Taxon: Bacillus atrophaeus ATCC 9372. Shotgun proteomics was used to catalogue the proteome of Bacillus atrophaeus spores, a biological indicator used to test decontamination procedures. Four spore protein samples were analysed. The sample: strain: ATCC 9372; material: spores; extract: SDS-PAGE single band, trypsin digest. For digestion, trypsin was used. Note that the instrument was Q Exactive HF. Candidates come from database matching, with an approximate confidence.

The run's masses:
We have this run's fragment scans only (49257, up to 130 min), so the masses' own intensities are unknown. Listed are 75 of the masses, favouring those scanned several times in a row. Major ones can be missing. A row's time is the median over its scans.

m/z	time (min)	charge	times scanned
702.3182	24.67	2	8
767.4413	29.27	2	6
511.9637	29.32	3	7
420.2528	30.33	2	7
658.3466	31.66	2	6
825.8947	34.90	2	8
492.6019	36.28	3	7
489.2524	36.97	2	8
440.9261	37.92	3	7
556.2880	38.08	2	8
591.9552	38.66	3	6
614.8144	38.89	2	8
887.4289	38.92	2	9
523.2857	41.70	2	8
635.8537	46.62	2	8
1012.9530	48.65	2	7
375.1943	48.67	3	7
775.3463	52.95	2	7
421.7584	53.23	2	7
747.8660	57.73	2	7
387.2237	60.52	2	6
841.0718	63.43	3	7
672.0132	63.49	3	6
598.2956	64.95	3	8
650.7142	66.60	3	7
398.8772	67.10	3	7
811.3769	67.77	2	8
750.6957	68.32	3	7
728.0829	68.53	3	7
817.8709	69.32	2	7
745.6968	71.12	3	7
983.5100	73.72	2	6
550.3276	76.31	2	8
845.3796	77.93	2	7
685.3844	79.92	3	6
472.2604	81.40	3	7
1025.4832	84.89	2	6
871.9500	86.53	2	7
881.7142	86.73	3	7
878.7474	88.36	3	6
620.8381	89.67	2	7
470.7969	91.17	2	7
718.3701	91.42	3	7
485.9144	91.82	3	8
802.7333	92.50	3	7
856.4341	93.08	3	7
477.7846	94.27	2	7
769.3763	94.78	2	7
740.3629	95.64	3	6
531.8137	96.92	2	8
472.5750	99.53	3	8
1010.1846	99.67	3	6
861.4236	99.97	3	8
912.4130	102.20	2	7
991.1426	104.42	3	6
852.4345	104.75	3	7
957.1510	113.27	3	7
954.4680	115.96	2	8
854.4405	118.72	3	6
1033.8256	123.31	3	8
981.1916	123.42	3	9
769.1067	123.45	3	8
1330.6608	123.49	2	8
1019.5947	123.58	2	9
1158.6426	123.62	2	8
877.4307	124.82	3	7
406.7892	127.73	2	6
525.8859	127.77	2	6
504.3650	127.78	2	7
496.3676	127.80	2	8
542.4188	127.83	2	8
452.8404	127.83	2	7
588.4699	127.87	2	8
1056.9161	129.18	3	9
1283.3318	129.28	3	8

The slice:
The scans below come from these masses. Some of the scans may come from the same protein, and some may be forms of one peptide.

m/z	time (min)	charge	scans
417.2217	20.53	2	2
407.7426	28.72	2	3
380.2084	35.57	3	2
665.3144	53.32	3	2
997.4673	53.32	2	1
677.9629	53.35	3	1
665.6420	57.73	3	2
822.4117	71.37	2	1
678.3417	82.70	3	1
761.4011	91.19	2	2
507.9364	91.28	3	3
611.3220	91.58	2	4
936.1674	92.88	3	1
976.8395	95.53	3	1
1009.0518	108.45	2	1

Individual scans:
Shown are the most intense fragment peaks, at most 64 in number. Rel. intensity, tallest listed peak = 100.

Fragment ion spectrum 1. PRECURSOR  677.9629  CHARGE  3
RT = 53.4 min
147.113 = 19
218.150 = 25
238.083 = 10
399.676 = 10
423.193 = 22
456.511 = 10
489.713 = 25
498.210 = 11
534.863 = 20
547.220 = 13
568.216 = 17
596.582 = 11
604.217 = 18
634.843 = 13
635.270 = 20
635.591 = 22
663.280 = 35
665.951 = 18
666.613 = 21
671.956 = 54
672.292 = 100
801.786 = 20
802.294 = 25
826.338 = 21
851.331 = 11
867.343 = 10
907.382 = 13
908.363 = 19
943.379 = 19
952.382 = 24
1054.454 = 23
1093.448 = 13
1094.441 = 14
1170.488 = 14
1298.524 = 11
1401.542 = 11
Rank 1: YRDNNYLDDEHEVIAK plus a calcium ion in place of two protons (+37.947 Da), site not determined [highly likely, 90%]
Protein: Spore coat protein E (BATR1942_06320, A0ABM5LWF3)
Peak annotations: 147.113: y1, 218.150: y2, 489.713: y8^2, 547.220: y9^2, 604.217: b9^2, 663.280: b5, 671.956: precursor-H2O^3, 672.292: precursor-NH3^3, 801.786: b12^2, 802.294: b12^2+i, 826.338: b6, 851.331: b13^2, 943.379: b15^2, 1054.454: b8, 1093.448: y9, 1094.441: y9+i

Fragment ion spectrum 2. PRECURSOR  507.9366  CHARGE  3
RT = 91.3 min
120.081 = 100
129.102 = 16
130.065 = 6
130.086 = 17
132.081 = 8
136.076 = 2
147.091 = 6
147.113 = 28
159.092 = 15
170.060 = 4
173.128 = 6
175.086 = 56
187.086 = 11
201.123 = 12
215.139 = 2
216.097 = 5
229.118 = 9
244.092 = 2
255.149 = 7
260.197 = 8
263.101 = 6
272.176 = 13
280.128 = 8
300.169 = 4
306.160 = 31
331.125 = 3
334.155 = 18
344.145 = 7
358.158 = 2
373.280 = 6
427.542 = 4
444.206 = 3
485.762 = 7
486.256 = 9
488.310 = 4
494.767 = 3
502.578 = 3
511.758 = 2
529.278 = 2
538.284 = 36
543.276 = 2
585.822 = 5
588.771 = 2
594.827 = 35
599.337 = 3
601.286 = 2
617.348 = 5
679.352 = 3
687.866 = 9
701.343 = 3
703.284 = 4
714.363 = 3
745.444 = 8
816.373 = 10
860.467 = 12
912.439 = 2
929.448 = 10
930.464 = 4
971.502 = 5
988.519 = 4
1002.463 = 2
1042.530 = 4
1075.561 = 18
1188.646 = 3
Rank 1: FWLSQDKEDLLK [almost certain, 99%]
Protein: S-ribosylhomocysteine lyase (luxS, A0ABM5M0I2)
Peak annotations: 120.081: immonium F, 129.102: y1-H2O, 130.086: y1-NH3, 147.113: y1, 159.092: immonium W, 173.128: internal-LS-CO, 201.123: internal-LS, 216.097: internal-SQ, 229.118: internal-DL, 244.092: internal-QD, 260.197: y2, 300.169: y5-H2O^2, 306.160: a2, 331.125: internal-SQD, 334.155: b2, 358.158: internal-EDL, 373.280: y3, 444.206: internal-LSQD, 485.762: y8-H2O^2, 486.256: y8-NH3^2, 488.310: y4, 494.767: y8^2, 529.278: y9-H2O^2, 538.284: y9^2, 585.822: y10-H2O^2, 594.827: y10^2, 599.337: y5-H2O, 617.348: y5, 687.866: y11^2, 745.444: y6, 860.467: y7, 971.502: y8-NH3, 988.519: y8, 1075.561: y9, 1188.646: y10

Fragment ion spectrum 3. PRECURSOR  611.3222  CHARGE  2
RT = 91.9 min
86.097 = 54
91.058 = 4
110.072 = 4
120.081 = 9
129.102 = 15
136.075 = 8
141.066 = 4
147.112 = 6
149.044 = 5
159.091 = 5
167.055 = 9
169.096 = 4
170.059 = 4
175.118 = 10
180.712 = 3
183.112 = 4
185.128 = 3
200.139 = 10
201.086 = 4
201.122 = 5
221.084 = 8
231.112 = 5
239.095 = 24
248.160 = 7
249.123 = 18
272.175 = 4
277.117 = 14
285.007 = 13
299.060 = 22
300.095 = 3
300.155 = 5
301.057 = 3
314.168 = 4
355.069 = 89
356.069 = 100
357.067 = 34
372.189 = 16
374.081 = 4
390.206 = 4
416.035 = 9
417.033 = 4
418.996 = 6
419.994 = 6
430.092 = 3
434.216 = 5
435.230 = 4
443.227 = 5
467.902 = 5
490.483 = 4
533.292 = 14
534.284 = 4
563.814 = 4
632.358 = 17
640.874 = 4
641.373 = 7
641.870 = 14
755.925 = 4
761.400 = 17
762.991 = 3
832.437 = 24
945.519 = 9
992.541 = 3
Rank 1: EFLAEVVGETK [almost certain, 99%]
Protein: Spore coat protein E (BATR1942_06320, A0ABM5LWF3)
Peak annotations: 86.097: immonium L/I, 120.081: immonium F, 129.102: y1-H2O, 147.112: y1, 248.160: y2, 249.123: a2, 277.117: b2, 300.155: internal-AEV, 314.168: internal-LAE, 372.189: b3-H2O, 443.227: b4-H2O, 533.292: y5, 632.358: y6, 761.400: y7, 832.437: y8, 945.519: y9

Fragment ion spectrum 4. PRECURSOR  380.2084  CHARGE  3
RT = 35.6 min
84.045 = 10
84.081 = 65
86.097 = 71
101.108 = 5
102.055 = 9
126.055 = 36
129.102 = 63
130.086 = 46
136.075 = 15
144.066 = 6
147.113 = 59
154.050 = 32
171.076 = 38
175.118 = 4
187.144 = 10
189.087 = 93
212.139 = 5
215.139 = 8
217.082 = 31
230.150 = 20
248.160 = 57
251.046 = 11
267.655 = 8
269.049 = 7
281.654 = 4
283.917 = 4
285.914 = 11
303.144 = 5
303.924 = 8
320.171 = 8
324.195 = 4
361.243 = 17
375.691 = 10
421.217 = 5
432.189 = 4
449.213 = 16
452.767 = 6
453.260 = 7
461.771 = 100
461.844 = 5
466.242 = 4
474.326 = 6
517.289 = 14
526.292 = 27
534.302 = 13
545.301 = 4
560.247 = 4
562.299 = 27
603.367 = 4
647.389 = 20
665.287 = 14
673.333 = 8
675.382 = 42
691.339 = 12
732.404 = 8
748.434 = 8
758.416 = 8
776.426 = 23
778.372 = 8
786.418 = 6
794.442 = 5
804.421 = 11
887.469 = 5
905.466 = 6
Rank 1: SEYREIITK [almost certain, 99%]
Protein: Spore coat protein E (BATR1942_06320, A0ABM5LWF3)
Peak annotations: 84.045: immonium E-H2O, 84.081: immonium K-NH3, 86.097: immonium L/I, 101.108: immonium K, 102.055: immonium E, 129.102: y1-H2O, 130.086: y1-NH3, 136.075: immonium Y, 147.113: y1, 187.144: internal-IT-CO, 189.087: a2, 215.139: internal-IT, 217.082: b2, 230.150: y2-H2O, 248.160: y2, 320.171: internal-YR, 361.243: y3, 449.213: internal-EYR, 452.767: y7-H2O^2, 453.260: y7-NH3^2, 461.771: y7^2, 474.326: y4, 517.289: y8-H2O^2, 526.292: y8^2, 562.299: internal-YREI, 603.367: y5, 665.287: b5, 778.372: b6

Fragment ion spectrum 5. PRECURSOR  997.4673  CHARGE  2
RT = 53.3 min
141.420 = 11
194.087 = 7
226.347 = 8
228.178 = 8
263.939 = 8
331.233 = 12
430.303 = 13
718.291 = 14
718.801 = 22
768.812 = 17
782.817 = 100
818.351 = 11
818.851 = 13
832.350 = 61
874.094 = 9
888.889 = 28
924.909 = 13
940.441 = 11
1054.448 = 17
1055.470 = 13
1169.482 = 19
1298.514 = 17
Against scan 1, the neutral mass is about 37.95 Da lighter. Shared peaks include that scan's b8. Shifted by that mass, divided by the ion's charge: scan 1's b12^2 to 782.817, b13^2 to 832.350.
Rank 1: YRDNNYLDDEHEVIAK [highly likely, 90%]
Protein: Spore coat protein E (BATR1942_06320, A0ABM5LWF3)
Peak annotations: 331.233: y3, 430.303: y4, 718.291: b11^2, 782.817: b12^2, 832.350: b13^2, 888.889: b14^2, 1054.448: b8, 1169.482: b9, 1298.514: b10

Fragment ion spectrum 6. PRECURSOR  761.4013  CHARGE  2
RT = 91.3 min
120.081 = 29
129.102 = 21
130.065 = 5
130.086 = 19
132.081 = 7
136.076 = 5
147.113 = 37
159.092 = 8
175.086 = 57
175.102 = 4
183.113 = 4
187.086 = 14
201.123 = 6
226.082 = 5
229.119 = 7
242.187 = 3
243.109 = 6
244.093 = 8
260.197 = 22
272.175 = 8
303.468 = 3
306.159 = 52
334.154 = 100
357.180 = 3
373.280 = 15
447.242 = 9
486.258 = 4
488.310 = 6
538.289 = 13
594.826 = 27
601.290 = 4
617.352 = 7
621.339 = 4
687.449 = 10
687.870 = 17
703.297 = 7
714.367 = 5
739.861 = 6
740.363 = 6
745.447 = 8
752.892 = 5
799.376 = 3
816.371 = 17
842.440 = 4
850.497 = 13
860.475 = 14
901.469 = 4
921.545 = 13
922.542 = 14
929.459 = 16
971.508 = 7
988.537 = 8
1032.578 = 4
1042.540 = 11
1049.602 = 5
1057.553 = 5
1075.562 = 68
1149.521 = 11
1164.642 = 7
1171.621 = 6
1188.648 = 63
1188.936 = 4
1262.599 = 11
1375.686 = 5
Same neutral mass as scan 2, in a different charge state and at about the same time. Recurring here: scan 2's y6, y7, y8, y9, y9^2, y10, y10^2 and y11^2.
Rank 1: FWLSQDKEDLLK [almost certain, 99%]
Protein: S-ribosylhomocysteine lyase (luxS, A0ABM5M0I2)
Peak annotations: 120.081: immonium F, 129.102: y1-H2O, 130.086: y1-NH3, 147.113: y1, 159.092: immonium W, 183.113: internal-LS-H2O, 201.123: internal-LS, 229.119: internal-DL, 242.187: y2-H2O, 244.093: internal-QD, 260.197: y2, 306.159: a2, 334.154: b2, 373.280: y3, 447.242: b3, 486.258: y8-NH3^2, 488.310: y4, 538.289: y9^2, 594.826: y10^2, 617.352: y5, 687.870: y11^2, 745.447: y6, 752.892: precursor-NH3^2, 860.475: y7, 971.508: y8-NH3, 988.537: y8, 1057.553: y9-H2O, 1075.562: y9, 1149.521: b9, 1171.621: y10-NH3, 1188.648: y10, 1262.599: b10, 1375.686: b11

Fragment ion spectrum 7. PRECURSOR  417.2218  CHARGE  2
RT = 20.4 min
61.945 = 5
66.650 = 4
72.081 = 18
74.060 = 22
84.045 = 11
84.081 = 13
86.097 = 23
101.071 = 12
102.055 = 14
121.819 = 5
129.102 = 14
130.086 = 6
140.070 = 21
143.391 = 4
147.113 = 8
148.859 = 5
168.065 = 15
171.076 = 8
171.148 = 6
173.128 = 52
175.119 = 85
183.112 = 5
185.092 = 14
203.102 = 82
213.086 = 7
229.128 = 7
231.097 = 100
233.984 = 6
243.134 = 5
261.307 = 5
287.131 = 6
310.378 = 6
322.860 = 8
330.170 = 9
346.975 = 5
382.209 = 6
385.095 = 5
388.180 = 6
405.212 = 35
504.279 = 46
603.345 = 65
Rank 1: TEVVTER [highly likely, 95%]
Protein: Spore coat protein E (BATR1942_06320, A0ABM5LWF3)
Peak annotations: 72.081: immonium V, 74.060: a1, 84.045: immonium E-H2O, 102.055: immonium E, 175.119: y1, 203.102: a2, 213.086: b2-H2O, 231.097: b2, 287.131: y2-NH3, 330.170: b3, 388.180: y3-NH3, 405.212: y3, 504.279: y4, 603.345: y5

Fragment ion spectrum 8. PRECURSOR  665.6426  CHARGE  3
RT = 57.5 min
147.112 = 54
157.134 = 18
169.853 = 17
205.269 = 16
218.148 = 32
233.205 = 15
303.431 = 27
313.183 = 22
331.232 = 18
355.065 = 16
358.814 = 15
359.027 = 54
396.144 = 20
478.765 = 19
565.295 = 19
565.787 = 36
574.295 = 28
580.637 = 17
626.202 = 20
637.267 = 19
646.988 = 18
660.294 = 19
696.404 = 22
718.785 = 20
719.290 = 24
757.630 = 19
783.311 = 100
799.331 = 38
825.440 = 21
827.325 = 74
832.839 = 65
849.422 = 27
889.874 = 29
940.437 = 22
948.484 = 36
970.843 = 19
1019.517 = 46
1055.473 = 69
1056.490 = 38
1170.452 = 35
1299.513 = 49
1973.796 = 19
Relative to scan 5, the neutral mass is about 0.99 Da heavier. The peaks in common include that scan's y3. Moved by the same mass, divided by the ion's charge: scan 5's b9 to 1170.452, b10 to 1299.513, b11^2 to 718.785, b12^2 to 783.311, b13^2 to 832.839.
Rank 1: YRDN[+0.9840]NYLDDEHEVIAK [about even, 55%] or YRDNN[+0.9840]YLDDEHEVIAK [about even, 40%]
These differ only in where the modification sits.
Protein: Spore coat protein E (BATR1942_06320, A0ABM5LWF3)
Peak annotations, taking the likeliest candidate: 147.112: y1, 218.148: y2, 331.232: y3, 696.404: y6, 718.785: b11^2, 719.290: b11^2+i, 783.311: b12^2, 799.331: a6, 825.440: y7, 827.325: b6, 832.839: b13^2, 1170.452: b9, 1299.513: b10

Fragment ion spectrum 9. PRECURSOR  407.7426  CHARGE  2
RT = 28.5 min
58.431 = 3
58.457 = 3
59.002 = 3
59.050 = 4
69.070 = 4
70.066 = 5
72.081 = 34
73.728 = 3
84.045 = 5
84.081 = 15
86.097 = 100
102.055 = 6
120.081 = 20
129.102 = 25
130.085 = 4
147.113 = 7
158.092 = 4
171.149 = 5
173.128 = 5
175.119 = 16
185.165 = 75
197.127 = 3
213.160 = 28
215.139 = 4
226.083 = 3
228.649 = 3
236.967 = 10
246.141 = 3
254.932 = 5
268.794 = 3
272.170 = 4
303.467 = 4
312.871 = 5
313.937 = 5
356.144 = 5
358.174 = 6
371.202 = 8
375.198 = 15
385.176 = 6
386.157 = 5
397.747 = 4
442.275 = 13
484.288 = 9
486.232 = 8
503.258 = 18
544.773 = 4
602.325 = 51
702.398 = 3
Rank 1: IVVQAER [almost certain, 99%]
Protein: Spore coat protein E (BATR1942_06320, A0ABM5LWF3)
Peak annotations: 72.081: immonium V, 84.045: immonium E-H2O, 86.097: immonium L/I, 102.055: immonium E, 158.092: y1-NH3, 175.119: y1, 185.165: a2, 213.160: b2, 358.174: y3-NH3, 375.198: y3, 486.232: y4-NH3, 503.258: y4, 602.325: y5

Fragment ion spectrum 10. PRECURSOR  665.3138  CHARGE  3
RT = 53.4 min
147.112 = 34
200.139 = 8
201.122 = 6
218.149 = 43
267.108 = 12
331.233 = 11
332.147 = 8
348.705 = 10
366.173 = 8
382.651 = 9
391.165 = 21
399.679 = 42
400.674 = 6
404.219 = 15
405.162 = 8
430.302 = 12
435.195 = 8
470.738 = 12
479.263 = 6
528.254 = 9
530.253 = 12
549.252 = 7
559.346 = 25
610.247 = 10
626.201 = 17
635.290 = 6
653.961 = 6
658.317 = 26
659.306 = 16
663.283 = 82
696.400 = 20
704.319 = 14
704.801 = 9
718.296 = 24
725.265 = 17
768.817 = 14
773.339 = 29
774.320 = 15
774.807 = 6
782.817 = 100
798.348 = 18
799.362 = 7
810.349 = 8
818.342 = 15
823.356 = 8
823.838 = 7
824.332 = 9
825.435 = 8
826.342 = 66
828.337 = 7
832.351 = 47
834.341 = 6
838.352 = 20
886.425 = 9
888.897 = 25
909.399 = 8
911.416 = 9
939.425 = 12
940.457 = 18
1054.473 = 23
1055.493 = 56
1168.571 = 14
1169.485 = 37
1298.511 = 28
The same neutral mass as scan 5, at another charge and at about the same time. The peaks in common include that scan's b9, b10, b11^2, b12^2, b13^2, b14^2, y3 and y4.
Rank 1: YRDNNYLDDEHEVIAK [almost certain, 99%]
Protein: Spore coat protein E (BATR1942_06320, A0ABM5LWF3)
Peak annotations: 147.112: y1, 200.139: y2-H2O, 201.122: y2-NH3, 218.149: y2, 267.108: internal-EH, 331.233: y3, 332.147: b5^2, 348.705: y6^2, 366.173: internal-HEV, 404.219: y7-H2O^2, 405.162: b6-NH3^2, 430.302: y4, 435.195: b3, 470.738: y8^2, 479.263: internal-HEVI, 528.254: y9^2, 549.252: b4, 559.346: y5, 635.290: a5, 659.306: precursor-H2O^3, 663.283: b5, 696.400: y6, 718.296: b11^2, 774.320: b12-NH3^2, 782.817: b12^2, 798.348: a6, 823.356: b13-H2O^2, 823.838: b13-NH3^2, 825.435: y7, 826.342: b6, 832.351: b13^2, 888.897: b14^2, 939.425: b7, 940.457: y8, 1054.473: b8, 1055.493: y9, 1168.571: y10, 1169.485: b9, 1298.511: b10
Probable second peptide in the scan: SGKGTAMAYDQIDGAPEER (3+, m/z 665.97): 530.253: y4, 658.317: y6, 773.339: y7, 886.425: y8

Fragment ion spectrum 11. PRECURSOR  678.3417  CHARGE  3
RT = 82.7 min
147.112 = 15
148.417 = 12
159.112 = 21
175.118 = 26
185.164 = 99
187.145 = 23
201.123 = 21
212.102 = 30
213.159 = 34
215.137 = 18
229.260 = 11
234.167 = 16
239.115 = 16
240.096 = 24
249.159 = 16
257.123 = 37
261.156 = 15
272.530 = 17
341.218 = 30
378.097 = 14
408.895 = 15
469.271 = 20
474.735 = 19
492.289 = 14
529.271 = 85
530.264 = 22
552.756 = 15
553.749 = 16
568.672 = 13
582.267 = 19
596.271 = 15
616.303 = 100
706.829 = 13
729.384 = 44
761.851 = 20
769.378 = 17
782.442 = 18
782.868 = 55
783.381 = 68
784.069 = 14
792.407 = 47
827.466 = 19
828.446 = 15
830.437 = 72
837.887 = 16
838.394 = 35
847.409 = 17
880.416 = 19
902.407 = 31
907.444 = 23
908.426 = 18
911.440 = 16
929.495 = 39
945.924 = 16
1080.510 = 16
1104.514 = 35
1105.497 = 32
Rank 1: VLQQPNC[+57.0215]LEVTISPNGNK + a sodium ion in place of a proton (+21.982 Da) (site open) [highly likely, 90%]
Protein: Spore coat protein E (BATR1942_06320, A0ABM5LWF3)
Peak annotations: 147.112: y1, 185.164: a2, 187.145: internal-TI-CO, 201.123: internal-VT, 212.102: internal-PN, 213.159: b2, 215.137: internal-TI, 257.123: internal-QQ, 261.156: y2, 341.218: b3, 469.271: b4, 529.271: y5, 616.303: y6, 729.384: y7, 782.868: y14^2, 830.437: y8, 837.887: y15-H2O^2, 838.394: y15-NH3^2, 902.407: y16-NH3^2, 929.495: y9, 1080.510: y10, 1104.514: b9

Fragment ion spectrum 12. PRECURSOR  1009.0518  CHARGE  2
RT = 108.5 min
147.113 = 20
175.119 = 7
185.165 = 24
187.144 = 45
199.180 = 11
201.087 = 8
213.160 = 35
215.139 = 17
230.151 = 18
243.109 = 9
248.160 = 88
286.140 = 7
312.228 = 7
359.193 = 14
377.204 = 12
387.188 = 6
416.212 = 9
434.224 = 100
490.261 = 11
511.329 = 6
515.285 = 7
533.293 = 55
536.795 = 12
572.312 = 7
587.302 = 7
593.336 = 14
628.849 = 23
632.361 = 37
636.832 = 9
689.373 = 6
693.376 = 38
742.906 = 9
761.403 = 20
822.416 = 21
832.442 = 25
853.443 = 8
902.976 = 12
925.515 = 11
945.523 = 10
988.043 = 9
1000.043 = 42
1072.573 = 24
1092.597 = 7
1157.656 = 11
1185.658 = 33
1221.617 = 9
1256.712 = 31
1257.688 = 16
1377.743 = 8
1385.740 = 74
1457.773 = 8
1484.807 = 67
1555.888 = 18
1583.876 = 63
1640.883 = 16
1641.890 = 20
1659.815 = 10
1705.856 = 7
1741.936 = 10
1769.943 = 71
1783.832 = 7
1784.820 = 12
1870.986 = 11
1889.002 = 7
Compared with scan 3, the neutral mass is about 795.46 Da heavier. The peaks in common include that scan's y1, y2, y5, y6, y7, y8 and y9. Moved by the same mass: that scan's b2 to 1072.573 (b9 here).
Rank 1: IVVQAEREFLAEVVGETK [almost certain, 99%]
Protein: Spore coat protein E (BATR1942_06320, A0ABM5LWF3)
Peak annotations: 147.113: y1, 185.165: a2, 201.087: internal-AE, 213.160: b2, 230.151: y2-H2O, 248.160: y2, 286.140: internal-VGE, 312.228: b3, 359.193: y3-H2O, 377.204: y3, 387.188: internal-VGET, 416.212: y4-H2O, 434.224: y4, 511.329: b5, 515.285: y5-H2O, 533.293: y5, 536.795: b9^2, 593.336: b10^2, 628.849: b11^2, 632.361: y6, 689.373: y12^2, 693.376: b12^2, 742.906: b13^2, 761.403: y7, 832.442: y8, 853.443: y15^2, 902.976: y16^2, 925.515: b8, 945.523: y9, 1000.043: precursor-H2O^2, 1072.573: b9, 1092.597: y10, 1185.658: b10, 1256.712: b11, 1377.743: y12, 1385.740: b12, 1484.807: b13, 1555.888: a14, 1583.876: b14, 1640.883: b15, 1641.890: b15+i, 1705.856: y15, 1741.936: a16, 1769.943: b16, 1870.986: b17

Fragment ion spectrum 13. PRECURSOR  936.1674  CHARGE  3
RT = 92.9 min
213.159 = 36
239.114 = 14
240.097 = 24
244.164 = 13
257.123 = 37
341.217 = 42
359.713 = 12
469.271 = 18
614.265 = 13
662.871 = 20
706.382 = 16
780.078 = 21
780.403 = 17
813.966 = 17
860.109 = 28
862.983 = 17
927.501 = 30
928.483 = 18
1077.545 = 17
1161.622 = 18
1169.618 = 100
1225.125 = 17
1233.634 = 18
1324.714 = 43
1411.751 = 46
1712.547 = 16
Relative to scan 11, the neutral mass is about 773.48 Da heavier. Recurring here: scan 11's b2, b3 and b4. Shifted by that mass, divided by the ion's charge: that scan's y14^2 to 1169.618 (y21^2 here).
Rank 1: VLQQPNC[+57.0215]LEVTISPNGNKIVVQAER [highly likely, 90%]
Protein: Spore coat protein E (BATR1942_06320, A0ABM5LWF3)
Peak annotations: 213.159: b2, 257.123: internal-QQ, 341.217: b3, 469.271: b4, 662.871: y12^2, 706.382: y13^2, 862.983: y16^2, 927.501: y17^2, 1169.618: y21^2, 1225.125: y22-NH3^2, 1233.634: y22^2, 1324.714: y12, 1411.751: y13

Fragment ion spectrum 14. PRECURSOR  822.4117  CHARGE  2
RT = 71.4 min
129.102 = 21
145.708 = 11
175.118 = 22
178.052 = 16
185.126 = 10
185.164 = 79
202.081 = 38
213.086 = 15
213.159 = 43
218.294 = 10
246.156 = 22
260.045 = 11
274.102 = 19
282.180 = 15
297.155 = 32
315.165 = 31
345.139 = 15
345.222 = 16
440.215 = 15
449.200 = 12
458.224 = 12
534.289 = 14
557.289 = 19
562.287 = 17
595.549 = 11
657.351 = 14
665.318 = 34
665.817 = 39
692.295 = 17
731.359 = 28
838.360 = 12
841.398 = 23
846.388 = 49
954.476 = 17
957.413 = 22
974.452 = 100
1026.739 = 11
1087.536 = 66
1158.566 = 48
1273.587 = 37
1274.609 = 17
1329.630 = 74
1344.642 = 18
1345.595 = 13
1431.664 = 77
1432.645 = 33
Rank 1: VISADALQDQEEVAR [almost certain, 99%]
Protein: Magnesium transporter MgtE (BATR1942_04375, A0ABM5LVN4)
Peak annotations: 175.118: y1, 185.126: internal-AL, 185.164: a2, 213.159: b2, 246.156: y2, 274.102: internal-SAD, 282.180: b3-H2O, 345.139: internal-SADA, 345.222: y3, 557.289: b6, 731.359: y6, 846.388: y7, 957.413: y8-NH3, 974.452: y8, 1087.536: y9, 1158.566: y10, 1273.587: y11, 1344.642: y12, 1431.664: y13

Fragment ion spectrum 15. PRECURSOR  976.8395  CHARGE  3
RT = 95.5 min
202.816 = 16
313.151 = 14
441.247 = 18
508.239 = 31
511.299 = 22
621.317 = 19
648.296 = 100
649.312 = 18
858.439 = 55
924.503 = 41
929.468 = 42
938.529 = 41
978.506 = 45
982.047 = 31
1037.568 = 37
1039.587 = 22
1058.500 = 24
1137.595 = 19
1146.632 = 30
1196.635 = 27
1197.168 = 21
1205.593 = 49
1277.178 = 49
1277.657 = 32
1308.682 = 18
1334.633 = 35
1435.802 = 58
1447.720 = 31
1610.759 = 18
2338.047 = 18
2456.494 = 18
Rank 1: FTQC[+57.0215]TNTISPSQKPTSILGGWIINHK [highly likely, 90%]
Protein: Spore coat protein E (BATR1942_06320, A0ABM5LWF3)
Peak annotations: 313.151: internal-PSQ, 441.247: internal-PSQK, 511.299: y4, 924.503: y8, 938.529: y17^2, 982.047: y18^2, 1037.568: y9, 1137.595: y21-NH3^2, 1196.635: y22^2, 1435.802: y13

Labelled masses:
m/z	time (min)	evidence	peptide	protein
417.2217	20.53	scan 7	TEVVTER	Spore coat protein E (A0ABM5LWF3)
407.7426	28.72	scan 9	IVVQAER	Spore coat protein E (A0ABM5LWF3)
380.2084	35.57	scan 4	SEYREIITK	Spore coat protein E (A0ABM5LWF3)
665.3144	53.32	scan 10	YRDNNYLDDEHEVIAK	Spore coat protein E (A0ABM5LWF3)
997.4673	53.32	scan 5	YRDNNYLDDEHEVIAK	Spore coat protein E (A0ABM5LWF3)
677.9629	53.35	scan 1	YRDNNYLDDEHEVIAK with a calcium ion in place of two protons (+37.947 Da) (unlocalised)	Spore coat protein E (A0ABM5LWF3)
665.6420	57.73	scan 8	YRDN[+0.9840]NYLDDEHEVIAK (site uncertain)	Spore coat protein E (A0ABM5LWF3)
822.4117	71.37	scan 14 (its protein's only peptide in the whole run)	VISADALQDQEEVAR	Magnesium transporter MgtE (A0ABM5LVN4) (rests on one peptide)
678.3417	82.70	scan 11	VLQQPNC[+57.0215]LEVTISPNGNK with a sodium ion in place of a proton (+21.982 Da) (unlocalised)	Spore coat protein E (A0ABM5LWF3)
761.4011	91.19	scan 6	FWLSQDKEDLLK	luxS
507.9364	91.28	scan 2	FWLSQDKEDLLK	luxS
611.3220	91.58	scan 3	EFLAEVVGETK	Spore coat protein E (A0ABM5LWF3)
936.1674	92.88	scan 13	VLQQPNC[+57.0215]LEVTISPNGNKIVVQAER	Spore coat protein E (A0ABM5LWF3)
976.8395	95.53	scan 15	FTQC[+57.0215]TNTISPSQKPTSILGGWIINHK	Spore coat protein E (A0ABM5LWF3)
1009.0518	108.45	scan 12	IVVQAEREFLAEVVGETK	Spore coat protein E (A0ABM5LWF3)

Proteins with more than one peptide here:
- Scans 1, 3, 4, 5, 7, 8, 9, 10, 11, 12, 13 and 15: 9 peptides of Spore coat protein E (BATR1942_06320, A0ABM5LWF3). These scans cover residues 2-10, 19-44, 74-80 and 91-142 of its 181 residues.